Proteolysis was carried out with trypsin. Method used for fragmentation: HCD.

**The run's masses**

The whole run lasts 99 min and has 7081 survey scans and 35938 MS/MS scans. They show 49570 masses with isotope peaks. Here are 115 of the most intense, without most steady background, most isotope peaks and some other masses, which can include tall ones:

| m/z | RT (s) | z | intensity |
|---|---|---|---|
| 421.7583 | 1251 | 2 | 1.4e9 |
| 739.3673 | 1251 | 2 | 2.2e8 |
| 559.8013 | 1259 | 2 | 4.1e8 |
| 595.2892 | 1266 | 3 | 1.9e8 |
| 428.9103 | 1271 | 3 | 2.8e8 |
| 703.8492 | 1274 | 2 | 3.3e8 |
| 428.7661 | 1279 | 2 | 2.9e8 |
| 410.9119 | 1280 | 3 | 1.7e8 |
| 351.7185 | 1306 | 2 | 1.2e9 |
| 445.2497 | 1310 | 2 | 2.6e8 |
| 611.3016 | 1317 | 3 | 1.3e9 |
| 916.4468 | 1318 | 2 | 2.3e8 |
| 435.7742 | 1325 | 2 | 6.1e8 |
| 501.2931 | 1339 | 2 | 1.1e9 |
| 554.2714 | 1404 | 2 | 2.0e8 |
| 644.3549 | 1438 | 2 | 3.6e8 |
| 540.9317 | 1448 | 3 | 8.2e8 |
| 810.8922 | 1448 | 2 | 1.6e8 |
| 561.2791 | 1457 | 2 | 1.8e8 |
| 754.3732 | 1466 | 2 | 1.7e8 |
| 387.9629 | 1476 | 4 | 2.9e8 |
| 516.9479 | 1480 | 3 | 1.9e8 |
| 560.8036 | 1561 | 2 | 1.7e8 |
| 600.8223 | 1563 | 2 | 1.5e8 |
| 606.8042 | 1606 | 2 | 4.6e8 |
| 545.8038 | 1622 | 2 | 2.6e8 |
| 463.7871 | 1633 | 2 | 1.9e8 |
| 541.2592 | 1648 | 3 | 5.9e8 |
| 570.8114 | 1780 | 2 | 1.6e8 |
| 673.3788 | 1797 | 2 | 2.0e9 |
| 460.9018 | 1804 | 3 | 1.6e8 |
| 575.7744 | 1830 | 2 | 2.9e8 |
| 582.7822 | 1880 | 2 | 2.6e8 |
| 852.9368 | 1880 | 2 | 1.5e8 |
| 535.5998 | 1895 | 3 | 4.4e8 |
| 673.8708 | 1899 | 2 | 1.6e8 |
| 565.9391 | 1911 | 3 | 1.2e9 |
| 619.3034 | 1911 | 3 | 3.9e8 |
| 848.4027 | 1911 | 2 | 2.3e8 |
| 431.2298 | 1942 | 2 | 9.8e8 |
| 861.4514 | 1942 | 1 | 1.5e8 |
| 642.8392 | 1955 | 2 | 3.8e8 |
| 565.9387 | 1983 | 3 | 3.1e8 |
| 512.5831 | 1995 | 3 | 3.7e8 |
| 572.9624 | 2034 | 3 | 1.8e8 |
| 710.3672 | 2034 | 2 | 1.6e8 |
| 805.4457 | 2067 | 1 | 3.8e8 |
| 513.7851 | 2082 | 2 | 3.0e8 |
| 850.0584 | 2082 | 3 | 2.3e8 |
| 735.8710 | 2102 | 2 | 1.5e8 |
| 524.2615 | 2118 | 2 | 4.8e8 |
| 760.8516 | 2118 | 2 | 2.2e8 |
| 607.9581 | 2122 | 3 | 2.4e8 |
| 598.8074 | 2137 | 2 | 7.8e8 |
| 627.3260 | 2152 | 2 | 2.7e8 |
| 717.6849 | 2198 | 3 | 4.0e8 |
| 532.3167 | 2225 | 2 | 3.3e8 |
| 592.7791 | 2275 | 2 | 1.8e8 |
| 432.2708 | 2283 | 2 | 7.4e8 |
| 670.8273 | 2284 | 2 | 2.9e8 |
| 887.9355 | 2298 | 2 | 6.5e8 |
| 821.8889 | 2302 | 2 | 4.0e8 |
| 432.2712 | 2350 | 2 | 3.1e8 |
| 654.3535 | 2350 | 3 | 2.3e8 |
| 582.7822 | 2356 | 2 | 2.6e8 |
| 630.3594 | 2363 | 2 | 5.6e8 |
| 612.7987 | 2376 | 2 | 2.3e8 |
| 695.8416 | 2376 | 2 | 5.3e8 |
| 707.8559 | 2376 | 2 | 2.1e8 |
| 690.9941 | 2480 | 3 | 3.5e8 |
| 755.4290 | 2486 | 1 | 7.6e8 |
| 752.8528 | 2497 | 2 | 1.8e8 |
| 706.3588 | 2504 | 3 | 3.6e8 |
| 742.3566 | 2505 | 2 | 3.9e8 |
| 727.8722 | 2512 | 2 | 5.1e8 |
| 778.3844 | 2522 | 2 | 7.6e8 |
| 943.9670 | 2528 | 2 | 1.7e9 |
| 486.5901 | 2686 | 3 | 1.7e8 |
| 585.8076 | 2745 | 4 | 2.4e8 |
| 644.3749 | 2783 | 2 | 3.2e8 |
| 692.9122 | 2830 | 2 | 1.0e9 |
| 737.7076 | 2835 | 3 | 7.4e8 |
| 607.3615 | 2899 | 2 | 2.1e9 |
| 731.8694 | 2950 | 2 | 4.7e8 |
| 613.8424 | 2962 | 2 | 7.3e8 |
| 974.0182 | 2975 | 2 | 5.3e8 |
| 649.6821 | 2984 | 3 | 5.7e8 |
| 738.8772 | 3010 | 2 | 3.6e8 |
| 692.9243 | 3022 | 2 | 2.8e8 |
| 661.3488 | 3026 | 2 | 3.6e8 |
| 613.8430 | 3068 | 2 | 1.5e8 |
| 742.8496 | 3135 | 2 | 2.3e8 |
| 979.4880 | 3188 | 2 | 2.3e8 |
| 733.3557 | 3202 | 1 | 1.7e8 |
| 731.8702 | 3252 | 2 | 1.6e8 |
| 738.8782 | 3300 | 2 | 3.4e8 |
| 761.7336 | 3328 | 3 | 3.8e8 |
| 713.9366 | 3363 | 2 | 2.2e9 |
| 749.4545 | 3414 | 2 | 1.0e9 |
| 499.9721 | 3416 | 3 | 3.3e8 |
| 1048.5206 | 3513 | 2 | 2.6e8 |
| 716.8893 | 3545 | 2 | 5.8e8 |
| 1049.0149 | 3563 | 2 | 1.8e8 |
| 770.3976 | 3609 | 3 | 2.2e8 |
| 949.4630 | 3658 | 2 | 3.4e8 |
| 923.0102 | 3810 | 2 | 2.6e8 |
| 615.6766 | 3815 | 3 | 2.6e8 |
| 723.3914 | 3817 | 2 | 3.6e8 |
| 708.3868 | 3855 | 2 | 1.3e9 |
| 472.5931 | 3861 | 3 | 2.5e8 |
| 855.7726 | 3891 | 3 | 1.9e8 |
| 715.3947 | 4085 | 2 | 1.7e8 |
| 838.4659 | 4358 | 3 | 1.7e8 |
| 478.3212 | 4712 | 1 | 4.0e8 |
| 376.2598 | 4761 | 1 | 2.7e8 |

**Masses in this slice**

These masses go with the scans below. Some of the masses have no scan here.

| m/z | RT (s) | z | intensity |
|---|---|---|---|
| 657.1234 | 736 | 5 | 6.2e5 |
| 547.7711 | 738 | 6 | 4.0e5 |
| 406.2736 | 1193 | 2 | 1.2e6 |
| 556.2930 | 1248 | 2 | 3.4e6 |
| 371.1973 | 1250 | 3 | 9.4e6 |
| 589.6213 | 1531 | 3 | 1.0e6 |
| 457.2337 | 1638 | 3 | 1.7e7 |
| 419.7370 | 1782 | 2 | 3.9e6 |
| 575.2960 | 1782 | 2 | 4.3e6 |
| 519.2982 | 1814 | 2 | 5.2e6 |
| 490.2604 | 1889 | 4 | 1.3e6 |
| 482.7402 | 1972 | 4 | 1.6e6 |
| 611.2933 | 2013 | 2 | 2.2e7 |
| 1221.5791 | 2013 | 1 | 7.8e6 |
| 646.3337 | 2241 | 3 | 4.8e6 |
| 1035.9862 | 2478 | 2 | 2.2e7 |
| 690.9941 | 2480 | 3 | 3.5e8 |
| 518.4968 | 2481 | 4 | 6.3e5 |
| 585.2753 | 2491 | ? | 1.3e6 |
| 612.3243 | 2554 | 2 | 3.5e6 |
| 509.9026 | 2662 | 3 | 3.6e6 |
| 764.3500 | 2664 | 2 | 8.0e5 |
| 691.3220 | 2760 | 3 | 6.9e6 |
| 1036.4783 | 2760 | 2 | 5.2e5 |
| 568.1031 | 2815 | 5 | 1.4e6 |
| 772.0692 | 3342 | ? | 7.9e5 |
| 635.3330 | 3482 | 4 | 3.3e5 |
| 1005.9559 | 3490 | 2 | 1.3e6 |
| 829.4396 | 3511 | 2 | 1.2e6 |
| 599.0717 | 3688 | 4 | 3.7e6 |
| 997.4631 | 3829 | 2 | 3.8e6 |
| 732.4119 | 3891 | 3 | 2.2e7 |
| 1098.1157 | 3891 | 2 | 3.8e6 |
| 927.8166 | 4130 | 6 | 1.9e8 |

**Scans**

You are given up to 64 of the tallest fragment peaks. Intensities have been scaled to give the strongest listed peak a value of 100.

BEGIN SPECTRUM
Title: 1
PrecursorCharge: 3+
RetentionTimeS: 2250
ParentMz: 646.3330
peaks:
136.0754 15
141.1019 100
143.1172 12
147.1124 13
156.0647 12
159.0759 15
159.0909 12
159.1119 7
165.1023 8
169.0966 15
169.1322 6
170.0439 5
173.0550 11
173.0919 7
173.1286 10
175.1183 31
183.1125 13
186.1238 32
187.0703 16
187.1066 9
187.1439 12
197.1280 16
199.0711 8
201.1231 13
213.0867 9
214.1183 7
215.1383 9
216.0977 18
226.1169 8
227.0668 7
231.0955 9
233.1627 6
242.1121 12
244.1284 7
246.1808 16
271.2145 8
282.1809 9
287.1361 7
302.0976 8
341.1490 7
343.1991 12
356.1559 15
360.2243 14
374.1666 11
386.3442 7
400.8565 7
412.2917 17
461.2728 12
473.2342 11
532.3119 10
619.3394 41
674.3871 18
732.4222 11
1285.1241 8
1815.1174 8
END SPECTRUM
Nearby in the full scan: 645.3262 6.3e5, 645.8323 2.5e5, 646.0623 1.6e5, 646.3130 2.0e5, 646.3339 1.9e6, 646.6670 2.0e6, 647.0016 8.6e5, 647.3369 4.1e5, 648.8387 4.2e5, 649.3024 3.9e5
Call: [+57.0215]-KILFDTEDGEISATNVK, probability 70%; or K[+57.0215]ILFDTEDGEISATNVK, probability 20%
Ion assignments (first sequence): 147.11 y1 | 246.18 y2 | 360.22 y3 | 461.27 y4 | 532.31 y5 | 619.34 y6 | 732.42 y7 | 186.12 b1 | 412.29 b3 | 674.39 b5 | 343.20 y3-NH3 | 282.18 b2-NH3 | 141.10 b2-H2O^2 | 271.21 a2 | 159.08 int. SA | 173.06 int. DG | 173.09 int. AT | 173.13 int. IS-CO | 183.11 int. IS-H2O | 187.07 int. GE | 201.12 int. IS | 213.09 int. TE-H2O | 214.12 int. NV | 216.10 int. TN | 231.10 int. TE | 287.14 int. ATN | 302.10 int. EDG | 374.17 int. SATN

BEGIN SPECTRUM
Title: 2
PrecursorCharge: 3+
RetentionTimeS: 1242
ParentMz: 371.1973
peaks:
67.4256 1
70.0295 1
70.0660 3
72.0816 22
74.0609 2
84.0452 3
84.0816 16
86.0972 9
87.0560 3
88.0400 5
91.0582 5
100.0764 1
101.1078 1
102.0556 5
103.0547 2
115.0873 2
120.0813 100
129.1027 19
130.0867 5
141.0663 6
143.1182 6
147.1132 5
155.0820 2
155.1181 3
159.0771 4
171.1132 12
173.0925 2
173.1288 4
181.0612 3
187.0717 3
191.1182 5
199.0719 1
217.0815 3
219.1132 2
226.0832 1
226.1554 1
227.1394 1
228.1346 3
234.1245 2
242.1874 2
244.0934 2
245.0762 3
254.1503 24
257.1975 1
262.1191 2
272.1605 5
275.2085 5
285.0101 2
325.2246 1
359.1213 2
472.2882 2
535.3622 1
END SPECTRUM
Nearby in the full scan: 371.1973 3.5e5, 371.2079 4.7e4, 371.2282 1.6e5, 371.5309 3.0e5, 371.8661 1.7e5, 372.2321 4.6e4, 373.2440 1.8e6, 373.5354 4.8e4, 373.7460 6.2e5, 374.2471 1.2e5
Call: FADENFIKK, probability 95%
Ion assignments: 147.11 y1 | 74.06 y1^2 | 275.21 y2 | 535.36 y4 | 219.11 b2 | 129.10 y1-H2O | 130.09 y1-NH3 | 257.20 y2-H2O | 191.12 a2 | 159.08 int. AD-CO | 187.07 int. AD | 217.08 int. DE-CO | 226.08 int. EN-H2O | 234.12 int. NF-CO | 242.19 int. IK | 244.09 int. EN | 245.08 int. DE | 262.12 int. NF | 359.12 int. DEN | 84.05 immonium E-H2O | 84.08 immonium K-NH3 | 86.10 immonium L/I | 87.06 immonium N | 88.04 immonium D | 101.11 immonium K | 102.06 immonium E | 120.08 immonium F

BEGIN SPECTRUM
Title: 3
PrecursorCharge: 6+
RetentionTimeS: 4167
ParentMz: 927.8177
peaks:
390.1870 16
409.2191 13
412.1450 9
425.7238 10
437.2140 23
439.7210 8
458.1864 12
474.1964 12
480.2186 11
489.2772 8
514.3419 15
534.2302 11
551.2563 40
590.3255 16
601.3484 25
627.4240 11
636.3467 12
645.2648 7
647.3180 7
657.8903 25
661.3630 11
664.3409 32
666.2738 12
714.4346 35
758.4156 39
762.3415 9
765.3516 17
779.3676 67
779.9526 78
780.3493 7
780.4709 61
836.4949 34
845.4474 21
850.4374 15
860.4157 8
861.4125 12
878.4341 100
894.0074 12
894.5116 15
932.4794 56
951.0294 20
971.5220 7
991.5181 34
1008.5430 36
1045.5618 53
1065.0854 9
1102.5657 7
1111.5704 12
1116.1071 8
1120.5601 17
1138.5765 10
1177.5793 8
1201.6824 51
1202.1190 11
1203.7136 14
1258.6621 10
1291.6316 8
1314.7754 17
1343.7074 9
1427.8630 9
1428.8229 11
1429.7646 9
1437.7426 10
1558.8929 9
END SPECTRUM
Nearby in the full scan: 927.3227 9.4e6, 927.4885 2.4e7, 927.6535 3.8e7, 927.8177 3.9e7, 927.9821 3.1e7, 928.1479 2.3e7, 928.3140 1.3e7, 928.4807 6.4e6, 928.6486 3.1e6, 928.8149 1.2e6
Call: none found

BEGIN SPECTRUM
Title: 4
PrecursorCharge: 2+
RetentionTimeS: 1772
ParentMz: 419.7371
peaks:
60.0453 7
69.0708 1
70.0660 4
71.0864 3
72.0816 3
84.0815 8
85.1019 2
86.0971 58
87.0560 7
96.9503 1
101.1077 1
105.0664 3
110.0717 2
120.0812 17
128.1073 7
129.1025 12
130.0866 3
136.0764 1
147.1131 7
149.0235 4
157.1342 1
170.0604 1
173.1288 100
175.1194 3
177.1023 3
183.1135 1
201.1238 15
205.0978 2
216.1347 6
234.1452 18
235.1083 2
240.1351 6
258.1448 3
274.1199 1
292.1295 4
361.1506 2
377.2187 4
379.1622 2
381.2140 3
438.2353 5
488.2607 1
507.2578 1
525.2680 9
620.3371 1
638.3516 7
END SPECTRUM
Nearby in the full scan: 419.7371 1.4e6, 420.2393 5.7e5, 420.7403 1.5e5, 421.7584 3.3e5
Call: SILSGFSK, probability 50%; or SLLSGFSK, probability 50%
Ion assignments (first sequence): 147.11 y1 | 234.15 y2 | 381.21 y3 | 438.24 y4 | 525.27 y5 | 638.35 y6 | 201.12 b2 | 129.10 y1-H2O | 130.09 y1-NH3 | 216.13 y2-H2O | 507.26 y5-H2O | 620.34 y6-H2O | 183.11 b2-H2O | 60.05 a1 | 173.13 a2 | 177.10 int. GF-CO | 205.10 int. GF | 235.11 int. FS | 240.14 int. LSG-H2O | 258.14 int. LSG | 274.12 int. SGF-H2O | 292.13 int. SGF | 379.16 int. SGFS | 84.08 immonium K-NH3 | 86.10 immonium L/I | 101.11 immonium K | 120.08 immonium F

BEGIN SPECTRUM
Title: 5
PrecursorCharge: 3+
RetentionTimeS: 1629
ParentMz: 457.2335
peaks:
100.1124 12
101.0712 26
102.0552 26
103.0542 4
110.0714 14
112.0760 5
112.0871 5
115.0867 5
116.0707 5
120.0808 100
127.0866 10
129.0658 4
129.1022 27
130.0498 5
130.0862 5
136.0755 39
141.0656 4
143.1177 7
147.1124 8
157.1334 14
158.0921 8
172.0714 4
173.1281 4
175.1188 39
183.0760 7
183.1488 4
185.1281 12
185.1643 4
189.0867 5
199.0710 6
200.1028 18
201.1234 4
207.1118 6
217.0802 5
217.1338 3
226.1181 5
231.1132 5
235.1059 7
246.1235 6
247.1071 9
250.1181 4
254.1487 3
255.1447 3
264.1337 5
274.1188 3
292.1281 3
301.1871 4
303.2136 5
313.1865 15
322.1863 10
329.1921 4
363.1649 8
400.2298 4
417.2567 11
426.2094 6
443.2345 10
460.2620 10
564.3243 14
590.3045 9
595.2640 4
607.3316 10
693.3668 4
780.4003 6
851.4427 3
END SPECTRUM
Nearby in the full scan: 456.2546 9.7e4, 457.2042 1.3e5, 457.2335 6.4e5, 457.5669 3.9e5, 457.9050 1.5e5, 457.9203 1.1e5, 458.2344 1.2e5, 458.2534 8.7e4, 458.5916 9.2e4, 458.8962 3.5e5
Call: no reliable match

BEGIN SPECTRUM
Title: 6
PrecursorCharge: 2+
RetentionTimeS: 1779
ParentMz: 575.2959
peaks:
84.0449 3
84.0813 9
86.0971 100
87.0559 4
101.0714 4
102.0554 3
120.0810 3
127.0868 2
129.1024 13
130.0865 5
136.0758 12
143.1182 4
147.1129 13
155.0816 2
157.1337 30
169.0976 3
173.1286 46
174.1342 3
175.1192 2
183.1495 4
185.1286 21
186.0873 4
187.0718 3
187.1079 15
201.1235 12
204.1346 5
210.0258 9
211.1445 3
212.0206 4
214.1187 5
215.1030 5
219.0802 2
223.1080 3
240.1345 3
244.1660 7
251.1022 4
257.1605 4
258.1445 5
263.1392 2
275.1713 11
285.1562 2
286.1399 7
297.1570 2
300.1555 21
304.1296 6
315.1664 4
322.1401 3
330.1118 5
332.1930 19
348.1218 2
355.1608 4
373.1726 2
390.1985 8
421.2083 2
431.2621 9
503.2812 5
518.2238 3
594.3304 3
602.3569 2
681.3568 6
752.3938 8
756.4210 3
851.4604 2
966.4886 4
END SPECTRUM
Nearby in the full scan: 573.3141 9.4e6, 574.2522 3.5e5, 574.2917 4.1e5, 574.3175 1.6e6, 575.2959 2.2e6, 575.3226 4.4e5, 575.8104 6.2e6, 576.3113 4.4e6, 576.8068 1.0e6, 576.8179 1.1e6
Call: SLEAM[+15.9949]VIDAGK, probability 99%
Ion assignments: 147.11 y1 | 204.13 y2 | 275.17 y3 | 390.20 y4 | 503.28 y5 | 602.36 y6 | 201.12 b2 | 129.10 y1-H2O | 130.09 y1-NH3 | 187.11 y2-NH3 | 257.16 y3-H2O | 258.14 y3-NH3 | 373.17 y4-NH3 | 756.42 y8-CH4SO | 173.13 a2 | 187.07 int. DA | 219.08 int. AM[+15.9949] | 330.11 int. EAM[+15.9949]-H2O | 348.12 int. EAM[+15.9949] | 84.04 immonium E-H2O | 84.08 immonium K-NH3 | 86.10 immonium L/I | 102.06 immonium E | 174.13 a2+i
Probably co-isolated: LADVASYVGQK [z=2] - 185.13 b2 | 300.16 b3 | 332.19 y3 | 431.26 y4 | 681.36 y6 | 752.39 y7 | 851.46 y8 | 966.49 y9

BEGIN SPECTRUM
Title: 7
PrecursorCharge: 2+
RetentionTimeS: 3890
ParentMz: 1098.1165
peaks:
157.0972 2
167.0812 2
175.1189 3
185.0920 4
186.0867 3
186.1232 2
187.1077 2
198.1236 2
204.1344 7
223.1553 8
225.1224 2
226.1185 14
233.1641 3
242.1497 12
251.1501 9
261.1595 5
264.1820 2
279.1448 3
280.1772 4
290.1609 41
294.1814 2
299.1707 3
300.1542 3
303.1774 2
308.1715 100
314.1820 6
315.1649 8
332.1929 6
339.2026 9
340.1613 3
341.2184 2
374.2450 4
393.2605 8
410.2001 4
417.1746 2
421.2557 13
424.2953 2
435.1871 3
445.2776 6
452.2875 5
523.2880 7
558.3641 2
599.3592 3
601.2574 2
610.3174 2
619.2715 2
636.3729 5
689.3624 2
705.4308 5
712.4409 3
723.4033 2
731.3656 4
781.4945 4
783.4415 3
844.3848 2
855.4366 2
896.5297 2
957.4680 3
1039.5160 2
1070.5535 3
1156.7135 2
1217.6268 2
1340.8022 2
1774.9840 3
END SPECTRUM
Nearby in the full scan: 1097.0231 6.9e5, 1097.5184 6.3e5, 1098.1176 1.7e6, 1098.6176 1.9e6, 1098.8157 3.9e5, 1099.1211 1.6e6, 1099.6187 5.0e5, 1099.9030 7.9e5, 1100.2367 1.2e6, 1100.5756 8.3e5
Call: GLHLPSYSPSPQLIFIIQGK, probability 99%
Ion assignments: 204.13 y2 | 332.19 y3 | 445.28 y4 | 558.36 y5 | 705.43 y6 | 1156.71 y10 | 1340.80 y12 | 1774.98 y16 | 308.17 b3 | 421.26 b4 | 855.44 b8 | 1039.52 b10 | 689.36 b13^2 | 186.12 y2-H2O | 187.11 y2-NH3 | 314.18 y3-H2O | 315.16 y3-NH3 | 290.16 b3-H2O | 280.18 a3 | 393.26 a4 | 157.10 int. PS-CO | 167.08 int. PS-H2O | 185.09 int. PS | 186.09 int. QG | 198.12 int. PQ-CO | 223.16 int. LH-CO | 226.12 int. PQ | 233.16 int. IF-CO | 242.15 int. QL | 251.15 int. LH | 261.16 int. IF | 299.17 int. IQG | 339.20 int. PQL | 374.25 int. LIF | 435.19 int. PSYS | 452.29 int. PQLI | 523.29 int. PSPQL | 599.36 int. PQLIF | 619.27 int. PSYSPS | 636.37 int. PSPQLI | 712.44 int. PQLIFI

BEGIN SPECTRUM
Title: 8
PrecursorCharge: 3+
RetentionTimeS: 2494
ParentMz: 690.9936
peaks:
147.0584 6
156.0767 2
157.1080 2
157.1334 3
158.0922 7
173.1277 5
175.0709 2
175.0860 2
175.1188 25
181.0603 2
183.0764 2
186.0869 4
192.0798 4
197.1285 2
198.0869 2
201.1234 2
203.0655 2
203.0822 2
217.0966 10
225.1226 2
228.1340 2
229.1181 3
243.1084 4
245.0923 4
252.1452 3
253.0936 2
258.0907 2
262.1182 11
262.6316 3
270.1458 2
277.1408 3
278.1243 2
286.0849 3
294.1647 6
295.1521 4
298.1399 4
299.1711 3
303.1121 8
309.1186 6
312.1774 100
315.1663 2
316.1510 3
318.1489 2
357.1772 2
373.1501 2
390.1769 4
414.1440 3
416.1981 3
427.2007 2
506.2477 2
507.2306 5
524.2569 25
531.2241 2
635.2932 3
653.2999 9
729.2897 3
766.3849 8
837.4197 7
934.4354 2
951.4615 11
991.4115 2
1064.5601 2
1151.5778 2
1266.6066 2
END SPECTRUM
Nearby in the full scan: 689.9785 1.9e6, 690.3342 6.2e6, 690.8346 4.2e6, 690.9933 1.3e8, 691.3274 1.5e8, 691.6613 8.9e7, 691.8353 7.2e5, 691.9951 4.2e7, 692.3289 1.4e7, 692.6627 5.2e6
Call: FNQC[+57.0215]QLDTINALEPDHR, probability 99%
Ion assignments: 175.12 y1 | 312.18 y2 | 427.20 y3 | 524.26 y4 | 262.63 y4^2 | 653.30 y5 | 766.38 y6 | 837.42 y7 | 951.46 y8 | 262.12 b2 | 390.18 b3 | 157.11 y1-H2O | 158.09 y1-NH3 | 294.16 y2-H2O | 295.15 y2-NH3 | 506.25 y4-H2O | 507.23 y4-NH3 | 635.29 y5-H2O | 318.15 y5-H2O^2 | 934.44 y8-NH3 | 245.09 b2-NH3 | 373.15 b3-NH3 | 186.09 int. NA | 201.12 int. LD-CO | 228.13 int. IN | 229.12 int. LD | 243.11 int. NQ | 253.09 int. DH | 299.17 int. INA | 357.18 int. QLD

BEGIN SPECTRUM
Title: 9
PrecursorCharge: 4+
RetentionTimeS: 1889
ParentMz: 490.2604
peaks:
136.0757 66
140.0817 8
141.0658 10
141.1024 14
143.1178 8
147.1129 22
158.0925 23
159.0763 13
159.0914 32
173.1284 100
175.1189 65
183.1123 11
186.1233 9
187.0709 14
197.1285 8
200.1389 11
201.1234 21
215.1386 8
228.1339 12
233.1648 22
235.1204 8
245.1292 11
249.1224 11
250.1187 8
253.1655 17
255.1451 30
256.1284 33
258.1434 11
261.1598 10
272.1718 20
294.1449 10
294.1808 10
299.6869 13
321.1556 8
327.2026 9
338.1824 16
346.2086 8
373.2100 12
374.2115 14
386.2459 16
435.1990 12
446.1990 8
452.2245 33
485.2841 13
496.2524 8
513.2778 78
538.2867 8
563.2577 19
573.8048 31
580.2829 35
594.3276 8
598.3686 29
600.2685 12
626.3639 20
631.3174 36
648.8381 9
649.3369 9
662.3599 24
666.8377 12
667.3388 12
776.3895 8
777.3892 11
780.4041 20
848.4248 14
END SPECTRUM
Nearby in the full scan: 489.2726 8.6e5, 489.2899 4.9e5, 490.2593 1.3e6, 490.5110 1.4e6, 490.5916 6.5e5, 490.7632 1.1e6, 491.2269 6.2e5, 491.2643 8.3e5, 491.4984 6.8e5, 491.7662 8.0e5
Call: IRENIADAARADLYNPR, probability 99%
Ion assignments: 175.12 y1 | 272.17 y2 | 662.36 y5 | 777.39 y6 | 848.42 y7 | 538.29 y9^2 | 573.80 y10^2 | 631.32 y11^2 | 666.84 y12^2 | 780.40 y14^2 | 513.28 b4 | 626.36 b5 | 648.84 b12^2 | 158.09 y1-NH3 | 255.15 y2-NH3 | 253.17 b2-NH3 | 496.25 b4-NH3 | 485.28 a4 | 598.37 a5 | 159.08 int. AD-CO | 187.07 int. AD | 200.14 int. NI-CO | 228.13 int. NI | 136.08 immonium Y | 649.34 b12^2+i | 667.34 y12^2+i

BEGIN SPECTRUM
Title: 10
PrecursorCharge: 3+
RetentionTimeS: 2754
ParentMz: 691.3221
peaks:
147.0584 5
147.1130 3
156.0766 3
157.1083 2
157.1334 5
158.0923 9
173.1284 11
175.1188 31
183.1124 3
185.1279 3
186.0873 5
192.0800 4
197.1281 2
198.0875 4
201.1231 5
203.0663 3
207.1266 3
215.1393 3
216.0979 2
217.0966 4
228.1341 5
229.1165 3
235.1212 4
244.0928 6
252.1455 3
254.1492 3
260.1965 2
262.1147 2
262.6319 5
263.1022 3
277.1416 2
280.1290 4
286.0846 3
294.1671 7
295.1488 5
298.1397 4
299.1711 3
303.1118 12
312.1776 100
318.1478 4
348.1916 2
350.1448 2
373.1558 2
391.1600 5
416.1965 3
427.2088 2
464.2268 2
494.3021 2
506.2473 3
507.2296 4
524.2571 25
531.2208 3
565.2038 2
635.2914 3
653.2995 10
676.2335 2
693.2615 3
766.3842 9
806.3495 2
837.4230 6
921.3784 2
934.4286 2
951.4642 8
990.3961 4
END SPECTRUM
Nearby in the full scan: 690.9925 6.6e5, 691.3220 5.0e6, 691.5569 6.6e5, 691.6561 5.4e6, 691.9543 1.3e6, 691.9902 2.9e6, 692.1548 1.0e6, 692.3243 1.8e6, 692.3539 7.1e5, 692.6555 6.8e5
Relative to scan 8, this peptide measures about 0.99 Da heavier. Shared peaks include scan 8's y2, y3, y4, y4^2, y5, y6, y7 and y8. Shifted by that mass: scan 8's b2 to 263.10, b3 to 391.16.
Call: FN[+0.9840]QC[+57.0215]QLDTINALEPDHR, probability 85%; or FNQ[+0.9840]C[+57.0215]QLDTINALEPDHR, probability 10%
Ion assignments (first sequence): 175.12 y1 | 312.18 y2 | 427.21 y3 | 524.26 y4 | 262.63 y4^2 | 653.30 y5 | 766.38 y6 | 837.42 y7 | 951.46 y8 | 263.10 b2 | 391.16 b3 | 157.11 y1-H2O | 158.09 y1-NH3 | 294.17 y2-H2O | 295.15 y2-NH3 | 506.25 y4-H2O | 507.23 y4-NH3 | 635.29 y5-H2O | 318.15 y5-H2O^2 | 934.43 y8-NH3 | 990.40 b8-H2O | 157.13 int. AL-CO | 185.13 int. AL | 186.09 int. NA | 197.13 int. TI-H2O | 201.12 int. LD-CO | 215.14 int. TI | 216.10 int. N[+0.9840]Q-CO | 228.13 int. IN | 229.12 int. LD | 244.09 int. N[+0.9840]Q | 299.17 int. INA | 350.14 int. PDH

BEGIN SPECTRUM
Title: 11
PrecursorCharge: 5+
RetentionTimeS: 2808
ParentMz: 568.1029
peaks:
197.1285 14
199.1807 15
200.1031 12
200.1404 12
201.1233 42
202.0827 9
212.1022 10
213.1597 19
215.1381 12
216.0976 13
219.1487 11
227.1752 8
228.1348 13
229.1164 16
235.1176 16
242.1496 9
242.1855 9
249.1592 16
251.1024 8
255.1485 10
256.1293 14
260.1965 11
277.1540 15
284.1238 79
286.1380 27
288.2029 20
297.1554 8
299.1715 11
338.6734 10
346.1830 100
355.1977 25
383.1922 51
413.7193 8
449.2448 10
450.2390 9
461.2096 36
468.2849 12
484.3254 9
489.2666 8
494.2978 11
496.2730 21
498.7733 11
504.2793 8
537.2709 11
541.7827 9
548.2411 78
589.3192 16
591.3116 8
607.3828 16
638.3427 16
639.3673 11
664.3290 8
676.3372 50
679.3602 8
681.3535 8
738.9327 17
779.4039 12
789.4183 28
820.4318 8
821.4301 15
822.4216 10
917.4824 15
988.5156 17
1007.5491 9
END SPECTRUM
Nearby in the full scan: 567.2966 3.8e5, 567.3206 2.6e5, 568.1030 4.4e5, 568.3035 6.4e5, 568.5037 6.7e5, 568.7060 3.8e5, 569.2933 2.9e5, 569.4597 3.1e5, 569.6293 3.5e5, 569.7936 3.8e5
Call: ATPGEVLANAFGLRHSQVAQIKSN[+0.9840]GNR, probability 90%
Ion assignments: 346.18 y3 | 461.21 y4 | 548.24 y5 | 676.34 y6 | 338.67 y6^2 | 789.42 y7 | 917.48 y8 | 988.52 y9 | 589.32 y16^3 | 638.34 y17^3 | 450.24 y8-H2O^2 | 537.27 b6-H2O | 242.15 a3 | 256.13 int. TPG | 284.12 int. PGE | 286.14 int. GEV | 299.17 int. LAN | 383.19 int. PGEV | 496.27 int. PGEVL

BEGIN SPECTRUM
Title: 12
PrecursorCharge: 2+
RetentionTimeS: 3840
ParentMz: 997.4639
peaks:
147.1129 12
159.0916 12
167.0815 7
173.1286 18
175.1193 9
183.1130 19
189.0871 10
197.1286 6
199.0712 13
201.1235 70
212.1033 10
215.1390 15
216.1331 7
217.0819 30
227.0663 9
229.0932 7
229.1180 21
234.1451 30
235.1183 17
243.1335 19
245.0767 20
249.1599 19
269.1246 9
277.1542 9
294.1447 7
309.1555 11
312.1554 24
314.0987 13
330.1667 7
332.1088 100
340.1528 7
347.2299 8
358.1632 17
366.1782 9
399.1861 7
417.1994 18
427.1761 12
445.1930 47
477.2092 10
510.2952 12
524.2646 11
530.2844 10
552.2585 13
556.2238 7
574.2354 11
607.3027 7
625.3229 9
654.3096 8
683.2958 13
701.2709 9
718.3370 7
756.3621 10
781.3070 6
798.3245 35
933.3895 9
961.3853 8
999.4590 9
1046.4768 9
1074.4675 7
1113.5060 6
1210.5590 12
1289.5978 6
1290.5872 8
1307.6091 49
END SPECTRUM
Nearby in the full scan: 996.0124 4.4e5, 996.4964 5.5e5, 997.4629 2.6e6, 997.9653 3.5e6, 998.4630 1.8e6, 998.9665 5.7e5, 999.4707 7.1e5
Call: ISEDIEPPNGWMDYLSK, probability 98%
Ion assignments: 147.11 y1 | 234.15 y2 | 347.23 y3 | 510.30 y4 | 625.32 y5 | 756.36 y6 | 999.46 y8 | 1113.51 y9 | 1210.56 y10 | 1307.61 y11 | 654.31 y11^2 | 201.12 b2 | 330.17 b3 | 445.19 b4 | 216.13 y2-H2O | 1289.60 y11-H2O | 1290.59 y11-NH3 | 183.11 b2-H2O | 312.16 b3-H2O | 173.13 a2 | 417.20 a4 | 189.09 int. SE-CO | 199.07 int. SE-H2O | 212.10 int. PN | 215.14 int. IE-CO | 217.08 int. SE | 227.07 int. ED-H2O | 229.12 int. DI | 243.13 int. IE | 245.08 int. ED | 249.16 int. YL-CO | 269.12 int. PNG | 277.15 int. YL | 309.16 int. PPN | 314.10 int. SED-H2O | 332.11 int. SED | 340.15 int. EDI-H2O | 358.16 int. EDI | 366.18 int. PPNG | 552.26 int. PPNGW | 683.30 int. PPNGWM | 701.27 int. PNGWMD | 159.09 immonium W

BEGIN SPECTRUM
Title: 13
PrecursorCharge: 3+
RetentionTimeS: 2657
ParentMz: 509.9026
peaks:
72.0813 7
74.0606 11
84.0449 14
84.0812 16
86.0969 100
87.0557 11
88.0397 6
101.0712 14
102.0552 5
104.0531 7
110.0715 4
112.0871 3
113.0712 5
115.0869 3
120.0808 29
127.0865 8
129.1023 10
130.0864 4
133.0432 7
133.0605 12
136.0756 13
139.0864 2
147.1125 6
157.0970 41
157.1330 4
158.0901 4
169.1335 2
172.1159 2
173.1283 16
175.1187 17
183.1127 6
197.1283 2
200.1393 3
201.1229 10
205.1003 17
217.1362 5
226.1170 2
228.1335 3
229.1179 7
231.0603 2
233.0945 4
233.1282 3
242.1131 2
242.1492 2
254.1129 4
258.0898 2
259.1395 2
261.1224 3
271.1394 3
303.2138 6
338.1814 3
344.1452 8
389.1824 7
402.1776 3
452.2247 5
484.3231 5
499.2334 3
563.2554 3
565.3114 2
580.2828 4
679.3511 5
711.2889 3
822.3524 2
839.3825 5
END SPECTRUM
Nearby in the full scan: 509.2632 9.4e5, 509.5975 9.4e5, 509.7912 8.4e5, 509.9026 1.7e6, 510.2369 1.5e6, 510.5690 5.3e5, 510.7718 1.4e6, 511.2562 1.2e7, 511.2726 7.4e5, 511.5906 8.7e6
Call: TMLDDLC[+57.0215]NFDRK, probability 99%
Ion assignments: 147.11 y1 | 74.06 y1^2 | 303.21 y2 | 565.31 y4 | 679.35 y5 | 839.38 y6 | 233.09 b2 | 129.10 y1-H2O | 130.09 y1-NH3 | 822.35 y6-NH3 | 205.10 a2 | 344.15 int. LDD | 84.08 immonium K-NH3 | 86.10 immonium L/I | 87.06 immonium N | 88.04 immonium D | 104.05 immonium M | 112.09 immonium R-NH3 | 120.08 immonium F | 133.04 immonium C(cam)

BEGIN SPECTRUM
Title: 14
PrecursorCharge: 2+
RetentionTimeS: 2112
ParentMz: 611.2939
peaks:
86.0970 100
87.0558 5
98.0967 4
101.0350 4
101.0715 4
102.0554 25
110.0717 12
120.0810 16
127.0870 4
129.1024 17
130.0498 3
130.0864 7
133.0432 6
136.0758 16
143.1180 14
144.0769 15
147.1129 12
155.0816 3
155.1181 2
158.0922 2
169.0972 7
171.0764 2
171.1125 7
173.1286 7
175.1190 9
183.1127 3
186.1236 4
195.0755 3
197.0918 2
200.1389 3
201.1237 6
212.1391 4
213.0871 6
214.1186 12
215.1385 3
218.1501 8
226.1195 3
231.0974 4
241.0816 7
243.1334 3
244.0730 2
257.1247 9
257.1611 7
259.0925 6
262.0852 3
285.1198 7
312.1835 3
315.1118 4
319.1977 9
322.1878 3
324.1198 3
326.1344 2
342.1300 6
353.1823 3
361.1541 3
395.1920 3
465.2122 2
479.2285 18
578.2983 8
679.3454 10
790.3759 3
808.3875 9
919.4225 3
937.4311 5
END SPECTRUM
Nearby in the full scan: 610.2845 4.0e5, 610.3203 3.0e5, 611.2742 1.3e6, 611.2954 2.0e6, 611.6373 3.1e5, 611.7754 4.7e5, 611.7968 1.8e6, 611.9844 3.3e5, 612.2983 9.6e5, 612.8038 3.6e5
Call: NGLEETIC[+57.0215]SAK, probability 99%
Ion assignments: 147.11 y1 | 218.15 y2 | 465.21 y4 | 578.30 y5 | 679.35 y6 | 808.39 y7 | 937.43 y8 | 129.10 y1-H2O | 130.09 y1-NH3 | 200.14 y2-H2O | 201.12 y2-NH3 | 790.38 y7-H2O | 919.42 y8-H2O | 87.06 a1 | 144.08 a2 | 257.16 a3 | 361.15 int. IC[+57.0215]S | 86.10 immonium L/I | 102.06 immonium E | 133.04 immonium C(cam)

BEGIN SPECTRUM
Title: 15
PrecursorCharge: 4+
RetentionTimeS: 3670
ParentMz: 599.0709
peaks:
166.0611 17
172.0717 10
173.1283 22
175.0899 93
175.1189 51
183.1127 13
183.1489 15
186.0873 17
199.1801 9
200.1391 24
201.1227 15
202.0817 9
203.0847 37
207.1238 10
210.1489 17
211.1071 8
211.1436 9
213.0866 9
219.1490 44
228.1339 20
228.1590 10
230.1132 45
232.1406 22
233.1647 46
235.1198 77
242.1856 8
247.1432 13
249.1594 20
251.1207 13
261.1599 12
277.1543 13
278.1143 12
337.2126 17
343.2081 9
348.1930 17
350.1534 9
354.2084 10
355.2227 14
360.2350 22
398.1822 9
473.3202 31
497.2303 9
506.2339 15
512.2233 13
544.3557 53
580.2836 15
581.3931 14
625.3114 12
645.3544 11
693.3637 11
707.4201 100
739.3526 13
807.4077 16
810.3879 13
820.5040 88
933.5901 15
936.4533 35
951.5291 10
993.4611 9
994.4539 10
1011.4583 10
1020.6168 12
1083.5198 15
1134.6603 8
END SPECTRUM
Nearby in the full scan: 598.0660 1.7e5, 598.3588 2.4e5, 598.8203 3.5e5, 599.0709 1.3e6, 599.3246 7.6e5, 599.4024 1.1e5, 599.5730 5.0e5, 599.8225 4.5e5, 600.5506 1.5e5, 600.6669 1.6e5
Call: no reliable match

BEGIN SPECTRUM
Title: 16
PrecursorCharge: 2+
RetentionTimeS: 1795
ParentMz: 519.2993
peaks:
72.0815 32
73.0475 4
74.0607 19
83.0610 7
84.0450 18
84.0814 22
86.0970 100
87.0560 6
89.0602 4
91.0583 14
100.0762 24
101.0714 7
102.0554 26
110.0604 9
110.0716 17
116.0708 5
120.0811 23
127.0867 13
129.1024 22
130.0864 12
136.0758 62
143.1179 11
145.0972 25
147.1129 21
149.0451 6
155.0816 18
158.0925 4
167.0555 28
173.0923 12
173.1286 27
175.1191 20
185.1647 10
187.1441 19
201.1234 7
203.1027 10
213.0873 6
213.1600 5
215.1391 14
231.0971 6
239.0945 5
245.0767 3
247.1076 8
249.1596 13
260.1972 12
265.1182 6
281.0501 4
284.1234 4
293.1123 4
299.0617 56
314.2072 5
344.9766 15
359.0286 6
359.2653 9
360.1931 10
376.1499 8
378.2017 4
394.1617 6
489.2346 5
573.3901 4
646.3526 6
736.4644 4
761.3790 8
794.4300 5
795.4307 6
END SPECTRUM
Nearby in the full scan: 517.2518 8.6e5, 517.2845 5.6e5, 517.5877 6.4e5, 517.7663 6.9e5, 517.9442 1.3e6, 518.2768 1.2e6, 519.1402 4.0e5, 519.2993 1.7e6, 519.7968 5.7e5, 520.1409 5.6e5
Call: ATEYTIVLK, probability 99%
Ion assignments: 147.11 y1 | 260.20 y2 | 359.27 y3 | 736.46 y6 | 173.09 b2 | 129.10 y1-H2O | 130.09 y1-NH3 | 155.08 b2-H2O | 284.12 b3-H2O | 145.10 a2 | 314.21 int. TIV | 360.19 int. YTI-H2O | 376.15 int. TEY-H2O | 378.20 int. YTI | 394.16 int. TEY | 72.08 immonium V | 74.06 immonium T | 84.05 immonium E-H2O | 84.08 immonium K-NH3 | 86.10 immonium L/I | 102.06 immonium E | 136.08 immonium Y

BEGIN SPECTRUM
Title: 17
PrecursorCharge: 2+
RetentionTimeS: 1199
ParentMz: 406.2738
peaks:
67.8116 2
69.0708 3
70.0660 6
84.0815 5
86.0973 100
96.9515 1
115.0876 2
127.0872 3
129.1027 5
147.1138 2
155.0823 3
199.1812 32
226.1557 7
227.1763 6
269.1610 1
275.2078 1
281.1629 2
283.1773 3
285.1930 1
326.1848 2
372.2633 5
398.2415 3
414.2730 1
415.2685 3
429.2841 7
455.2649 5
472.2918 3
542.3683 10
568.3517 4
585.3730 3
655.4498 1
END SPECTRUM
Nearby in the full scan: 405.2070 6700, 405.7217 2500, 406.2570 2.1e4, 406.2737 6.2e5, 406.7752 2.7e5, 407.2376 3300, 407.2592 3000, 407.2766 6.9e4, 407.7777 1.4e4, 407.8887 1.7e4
Call: IILGPK[+43.0058]K, probability 55%; or [+43.0058]-IILGPKK, probability 25%
Ion assignments (first sequence): 147.11 y1 | 415.27 y3 | 472.29 y4 | 585.37 y5 | 227.18 b2 | 129.10 y1-H2O | 398.24 y3-NH3 | 455.26 y4-NH3 | 568.35 y5-NH3 | 199.18 a2 | 127.09 int. GP-CO | 155.08 int. GP | 269.16 int. PK[+43.0058] | 326.18 int. GPK[+43.0058] | 70.07 immonium P | 84.08 immonium K-NH3 | 86.10 immonium L/I

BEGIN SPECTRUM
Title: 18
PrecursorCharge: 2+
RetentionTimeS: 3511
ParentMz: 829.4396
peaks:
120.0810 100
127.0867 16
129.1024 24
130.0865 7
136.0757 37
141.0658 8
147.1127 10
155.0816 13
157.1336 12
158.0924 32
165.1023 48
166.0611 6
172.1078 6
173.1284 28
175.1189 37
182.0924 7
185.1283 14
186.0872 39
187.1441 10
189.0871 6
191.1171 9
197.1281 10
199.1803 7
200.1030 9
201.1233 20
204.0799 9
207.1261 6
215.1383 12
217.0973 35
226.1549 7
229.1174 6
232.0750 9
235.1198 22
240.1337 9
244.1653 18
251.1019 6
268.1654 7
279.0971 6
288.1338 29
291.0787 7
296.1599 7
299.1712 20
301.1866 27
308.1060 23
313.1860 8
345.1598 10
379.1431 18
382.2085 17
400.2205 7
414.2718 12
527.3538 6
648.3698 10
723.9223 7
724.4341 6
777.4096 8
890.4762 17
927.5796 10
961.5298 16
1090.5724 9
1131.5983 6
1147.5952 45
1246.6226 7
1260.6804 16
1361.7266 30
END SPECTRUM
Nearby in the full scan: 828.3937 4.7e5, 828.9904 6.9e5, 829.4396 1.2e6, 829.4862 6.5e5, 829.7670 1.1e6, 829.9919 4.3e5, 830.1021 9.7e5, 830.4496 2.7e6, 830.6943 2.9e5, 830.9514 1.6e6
Call: QALVDQLGLESLTDR, probability 90%
Ion assignments: 175.12 y1 | 1131.60 y10 | 1246.62 y11 | 200.10 b2 | 313.19 b3 | 158.09 y1-NH3 | 182.09 b2-H2O | 296.16 b3-NH3 | 172.11 a2

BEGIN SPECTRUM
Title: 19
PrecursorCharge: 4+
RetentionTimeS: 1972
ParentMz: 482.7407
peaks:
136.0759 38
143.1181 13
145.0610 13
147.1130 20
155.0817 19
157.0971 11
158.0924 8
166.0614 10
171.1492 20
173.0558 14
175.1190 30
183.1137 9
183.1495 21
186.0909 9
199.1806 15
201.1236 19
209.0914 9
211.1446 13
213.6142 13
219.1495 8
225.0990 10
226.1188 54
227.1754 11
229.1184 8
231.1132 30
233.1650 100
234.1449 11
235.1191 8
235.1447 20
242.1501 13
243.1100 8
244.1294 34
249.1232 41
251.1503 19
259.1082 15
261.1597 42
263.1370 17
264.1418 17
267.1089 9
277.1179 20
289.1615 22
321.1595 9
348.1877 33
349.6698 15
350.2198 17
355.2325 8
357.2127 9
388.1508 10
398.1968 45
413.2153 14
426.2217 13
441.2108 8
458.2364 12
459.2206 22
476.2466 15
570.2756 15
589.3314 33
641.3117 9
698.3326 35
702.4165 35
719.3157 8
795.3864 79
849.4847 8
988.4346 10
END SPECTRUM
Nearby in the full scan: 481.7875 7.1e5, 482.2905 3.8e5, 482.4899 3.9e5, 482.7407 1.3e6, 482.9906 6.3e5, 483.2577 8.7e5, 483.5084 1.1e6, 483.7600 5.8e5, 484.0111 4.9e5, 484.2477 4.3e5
Call: DGVEFEVDKIPGAGSHGGR with an M+1 precursor, probability 90%
Ion assignments: 175.12 y1 | 289.16 y3 | 426.22 y4 | 213.61 y4^2 | 570.28 y6 | 641.31 y7 | 321.16 y7^2 | 698.33 y8 | 349.67 y8^2 | 795.39 y9 | 398.20 y9^2 | 173.06 b2 | 158.09 y1-NH3 | 145.06 a2 | 244.13 a3 | 226.12 int. PGA | 357.21 int. DKI

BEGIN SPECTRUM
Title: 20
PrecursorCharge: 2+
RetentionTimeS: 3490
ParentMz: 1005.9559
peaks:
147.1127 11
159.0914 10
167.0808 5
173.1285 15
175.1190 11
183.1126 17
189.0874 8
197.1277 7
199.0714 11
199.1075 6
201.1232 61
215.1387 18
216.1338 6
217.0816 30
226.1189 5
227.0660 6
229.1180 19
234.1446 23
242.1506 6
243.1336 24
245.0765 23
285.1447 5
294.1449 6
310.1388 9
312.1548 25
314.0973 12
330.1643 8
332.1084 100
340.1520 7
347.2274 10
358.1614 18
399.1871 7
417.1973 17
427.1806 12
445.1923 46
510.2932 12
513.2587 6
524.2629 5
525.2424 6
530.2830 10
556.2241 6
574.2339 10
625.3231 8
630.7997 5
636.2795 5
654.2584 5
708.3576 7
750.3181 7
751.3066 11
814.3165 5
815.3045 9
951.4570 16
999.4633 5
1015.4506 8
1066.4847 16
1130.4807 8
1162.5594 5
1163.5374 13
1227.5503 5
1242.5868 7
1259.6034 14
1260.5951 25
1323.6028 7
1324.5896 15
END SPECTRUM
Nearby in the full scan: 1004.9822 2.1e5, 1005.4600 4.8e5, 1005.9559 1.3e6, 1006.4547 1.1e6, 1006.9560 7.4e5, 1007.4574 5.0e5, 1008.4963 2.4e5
Relative to scan 12, this peptide measures about 16.98 Da heavier. Recurring here: that scan's b2, b3, b4, y1, y2, y3, y4 and y5. Shifted by that mass: scan 12's y9 to 1130.48, y10 to 1227.55, y11 to 1324.59.
Call: ISEDIEPPN[+0.9840]GWM[+15.9949]DYLSK, probability 85%; or ISEDIEPPN[+0.9840]GW[+15.9949]MDYLSK, probability 10%
Ion assignments (first sequence): 147.11 y1 | 234.14 y2 | 347.23 y3 | 510.29 y4 | 625.32 y5 | 1015.45 y8 | 1130.48 y9 | 1227.55 y10 | 1324.59 y11 | 201.12 b2 | 330.16 b3 | 445.19 b4 | 216.13 y2-H2O | 708.36 y6-CH4SO | 951.46 y8-CH4SO | 1066.48 y9-CH4SO | 1163.54 y10-CH4SO | 1260.60 y11-CH4SO | 183.11 b2-H2O | 312.15 b3-H2O | 427.18 b4-H2O | 173.13 a2 | 417.20 a4 | 310.14 int. PPN[+0.9840] | 314.10 int. SED-H2O | 332.11 int. SED | 340.15 int. EDI-H2O | 358.16 int. EDI | 159.09 immonium W

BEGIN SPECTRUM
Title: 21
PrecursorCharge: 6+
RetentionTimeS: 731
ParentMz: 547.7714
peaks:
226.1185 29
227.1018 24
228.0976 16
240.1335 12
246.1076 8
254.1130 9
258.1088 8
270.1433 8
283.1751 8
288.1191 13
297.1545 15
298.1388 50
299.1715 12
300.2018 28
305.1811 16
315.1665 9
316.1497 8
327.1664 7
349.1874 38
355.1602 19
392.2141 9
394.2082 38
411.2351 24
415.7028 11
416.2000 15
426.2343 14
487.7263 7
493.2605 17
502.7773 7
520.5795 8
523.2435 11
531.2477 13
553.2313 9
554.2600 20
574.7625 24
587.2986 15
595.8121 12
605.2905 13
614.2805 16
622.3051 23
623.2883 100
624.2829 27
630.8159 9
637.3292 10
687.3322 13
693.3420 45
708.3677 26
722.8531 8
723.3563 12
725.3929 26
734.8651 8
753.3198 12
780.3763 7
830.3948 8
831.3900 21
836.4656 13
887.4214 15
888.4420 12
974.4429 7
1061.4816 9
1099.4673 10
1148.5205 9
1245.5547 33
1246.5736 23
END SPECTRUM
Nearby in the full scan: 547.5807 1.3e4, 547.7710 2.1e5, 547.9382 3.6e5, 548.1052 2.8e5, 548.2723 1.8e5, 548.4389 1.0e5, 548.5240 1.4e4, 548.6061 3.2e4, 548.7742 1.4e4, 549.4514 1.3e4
Call: KGPQPEAKPAEGSSGTVTDAKPSSSGHAETSSAK, probability 99%
Ion assignments: 305.18 y3 | 392.21 y4 | 493.26 y5 | 622.31 y6 | 693.34 y7 | 830.39 y8 | 415.70 y8^2 | 887.42 y9 | 974.44 y10 | 487.73 y10^2 | 1061.48 y11 | 531.25 y11^2 | 1148.52 y12 | 574.76 y12^2 | 1245.55 y13 | 623.29 y13^2 | 687.33 y14^2 | 722.85 y15^2 | 780.38 y16^2 | 520.58 y16^3 | 554.26 y17^3 | 283.18 b3 | 411.24 b4 | 637.33 b6 | 708.37 b7 | 836.47 b8 | 502.78 b10^2 | 595.81 b12^2 | 614.28 y13-H2O^2 | 394.21 b4-NH3 | 587.30 b12-NH3^2 | 630.82 b13-NH3^2 | 226.12 int. PQ | 227.10 int. PE | 228.10 int. SGT-H2O | 246.11 int. SGT | 258.11 int. AEG | 288.12 int. TDA | 298.14 int. PEA | 315.17 int. DAK | 316.15 int. VTD | 355.16 int. QPE | 426.23 int. PEAK | 553.23 int. PSSSGH | 723.36 y15^2+i

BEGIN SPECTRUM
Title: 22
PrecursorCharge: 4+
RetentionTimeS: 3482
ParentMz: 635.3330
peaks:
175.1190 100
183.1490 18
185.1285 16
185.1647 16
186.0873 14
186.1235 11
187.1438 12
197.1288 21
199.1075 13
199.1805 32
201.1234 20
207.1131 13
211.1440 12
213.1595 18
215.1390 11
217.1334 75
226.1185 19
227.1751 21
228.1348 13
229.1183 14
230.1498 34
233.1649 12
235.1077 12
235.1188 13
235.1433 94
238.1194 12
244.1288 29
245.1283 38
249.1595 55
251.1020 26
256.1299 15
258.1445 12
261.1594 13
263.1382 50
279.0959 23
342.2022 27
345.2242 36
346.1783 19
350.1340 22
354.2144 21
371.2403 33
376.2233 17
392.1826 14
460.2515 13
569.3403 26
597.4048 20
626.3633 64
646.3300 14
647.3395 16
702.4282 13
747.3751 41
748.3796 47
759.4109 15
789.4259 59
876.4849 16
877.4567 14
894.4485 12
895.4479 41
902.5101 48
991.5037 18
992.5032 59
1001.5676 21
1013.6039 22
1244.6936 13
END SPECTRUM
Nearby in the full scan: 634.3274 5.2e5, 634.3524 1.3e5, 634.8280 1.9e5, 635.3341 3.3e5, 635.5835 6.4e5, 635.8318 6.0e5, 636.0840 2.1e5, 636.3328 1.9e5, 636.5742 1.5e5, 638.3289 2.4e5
Call: YVLLDYAPGTSNDKVLYGPTPVR, probability 90%
Ion assignments: 175.12 y1 | 371.24 y3 | 186.12 y3^2 | 569.34 y5 | 626.36 y6 | 789.43 y7 | 902.51 y8 | 1244.69 y11 | 263.14 b2 | 376.22 b3 | 992.50 b9 | 354.21 y3-NH3 | 228.13 y4-NH3^2 | 877.46 y17-H2O^2 | 245.13 b2-H2O | 235.14 a2 | 185.16 int. VL-CO | 197.13 int. PV | 199.11 int. PT | 199.18 int. LL-CO | 201.12 int. LD-CO | 207.11 int. YA-CO | 213.16 int. VL | 226.12 int. APG | 227.18 int. LL | 229.12 int. LD | 235.11 int. YA | 238.12 int. PGT-H2O | 244.13 int. DK | 251.10 int. DY-CO | 256.13 int. PGT | 279.10 int. DY | 342.20 int. LLD | 350.13 int. DYA | 392.18 int. LDY
Probably co-isolated: LYPFTWDAVR [z=2] - 345.22 y3 | 460.25 y4 | 646.33 y5 | 747.38 y6 | 894.45 y7 | 991.50 y8

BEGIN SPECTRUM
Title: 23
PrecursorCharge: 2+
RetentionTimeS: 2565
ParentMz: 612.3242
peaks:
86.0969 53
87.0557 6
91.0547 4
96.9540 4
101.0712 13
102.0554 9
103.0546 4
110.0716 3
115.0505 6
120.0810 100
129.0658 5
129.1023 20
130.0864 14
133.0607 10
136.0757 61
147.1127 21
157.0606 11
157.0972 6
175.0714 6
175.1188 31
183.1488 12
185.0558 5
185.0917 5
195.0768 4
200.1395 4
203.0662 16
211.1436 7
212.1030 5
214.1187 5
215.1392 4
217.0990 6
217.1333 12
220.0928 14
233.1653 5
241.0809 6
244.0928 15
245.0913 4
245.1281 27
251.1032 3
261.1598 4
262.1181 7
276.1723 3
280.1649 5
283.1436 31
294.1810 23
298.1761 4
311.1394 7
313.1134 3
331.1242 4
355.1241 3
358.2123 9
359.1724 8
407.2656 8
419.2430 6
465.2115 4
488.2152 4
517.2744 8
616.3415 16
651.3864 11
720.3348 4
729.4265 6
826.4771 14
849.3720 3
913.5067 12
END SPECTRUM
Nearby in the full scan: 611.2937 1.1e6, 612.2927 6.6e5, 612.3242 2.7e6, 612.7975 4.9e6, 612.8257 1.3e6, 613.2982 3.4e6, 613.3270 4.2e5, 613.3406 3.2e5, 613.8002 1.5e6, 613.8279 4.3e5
Call: FYSPIVNIDR, probability 99%
Ion assignments: 175.12 y1 | 517.27 y4 | 616.34 y5 | 729.43 y6 | 826.48 y7 | 913.51 y8 | 311.14 b2 | 283.14 a2 | 157.10 int. SP-CO | 183.15 int. PI-CO | 185.09 int. SP | 211.14 int. PI | 214.12 int. VN | 251.10 int. YS | 280.16 int. SPI-H2O | 298.18 int. SPI | 86.10 immonium L/I | 87.06 immonium N | 120.08 immonium F | 136.08 immonium Y

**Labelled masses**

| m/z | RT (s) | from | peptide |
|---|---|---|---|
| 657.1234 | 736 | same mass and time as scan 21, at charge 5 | KGPQPEAKPAEGSSGTVTDAKPSSSGHAETSSAK |
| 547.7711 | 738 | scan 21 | KGPQPEAKPAEGSSGTVTDAKPSSSGHAETSSAK |
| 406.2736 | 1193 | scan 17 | IILGPK[+43.0058]K (uncertain) |
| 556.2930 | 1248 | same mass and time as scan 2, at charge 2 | FADENFIKK |
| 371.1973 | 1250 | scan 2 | FADENFIKK |
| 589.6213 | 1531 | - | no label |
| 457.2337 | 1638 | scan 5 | no label |
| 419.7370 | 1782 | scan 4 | SILSGFSK (I or L uncertain) |
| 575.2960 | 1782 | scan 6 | SLEAM[+15.9949]VIDAGK |
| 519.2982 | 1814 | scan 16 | ATEYTIVLK |
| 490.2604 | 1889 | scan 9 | IRENIADAARADLYNPR |
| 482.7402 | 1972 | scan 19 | DGVEFEVDKIPGAGSHGGR with an M+1 precursor |
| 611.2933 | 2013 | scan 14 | NGLEETIC[+57.0215]SAK |
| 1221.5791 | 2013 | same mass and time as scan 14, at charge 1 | NGLEETIC[+57.0215]SAK |
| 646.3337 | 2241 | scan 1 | [+57.0215]-KILFDTEDGEISATNVK (site uncertain) |
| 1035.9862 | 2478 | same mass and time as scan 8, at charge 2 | FNQC[+57.0215]QLDTINALEPDHR |
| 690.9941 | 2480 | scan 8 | FNQC[+57.0215]QLDTINALEPDHR |
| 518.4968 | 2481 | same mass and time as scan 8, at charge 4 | FNQC[+57.0215]QLDTINALEPDHR |
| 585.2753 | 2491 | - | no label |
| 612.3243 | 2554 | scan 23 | FYSPIVNIDR |
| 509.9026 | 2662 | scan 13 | TMLDDLC[+57.0215]NFDRK |
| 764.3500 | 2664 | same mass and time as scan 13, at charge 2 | TMLDDLC[+57.0215]NFDRK |
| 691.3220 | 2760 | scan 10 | FN[+0.9840]QC[+57.0215]QLDTINALEPDHR (site uncertain) |
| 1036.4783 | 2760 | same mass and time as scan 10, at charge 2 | FN[+0.9840]QC[+57.0215]QLDTINALEPDHR (site uncertain) |
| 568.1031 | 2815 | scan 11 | ATPGEVLANAFGLRHSQVAQIKSN[+0.9840]GNR |
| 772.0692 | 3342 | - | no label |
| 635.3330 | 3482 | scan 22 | YVLLDYAPGTSNDKVLYGPTPVR |
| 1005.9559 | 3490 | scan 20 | ISEDIEPPN[+0.9840]GWM[+15.9949]DYLSK (site uncertain) |
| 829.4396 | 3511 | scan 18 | QALVDQLGLESLTDR |
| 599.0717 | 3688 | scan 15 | no label |
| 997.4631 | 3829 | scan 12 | ISEDIEPPNGWMDYLSK |
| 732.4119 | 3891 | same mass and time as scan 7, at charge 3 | GLHLPSYSPSPQLIFIIQGK |
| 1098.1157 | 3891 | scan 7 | GLHLPSYSPSPQLIFIIQGK |
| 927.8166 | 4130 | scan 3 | no label |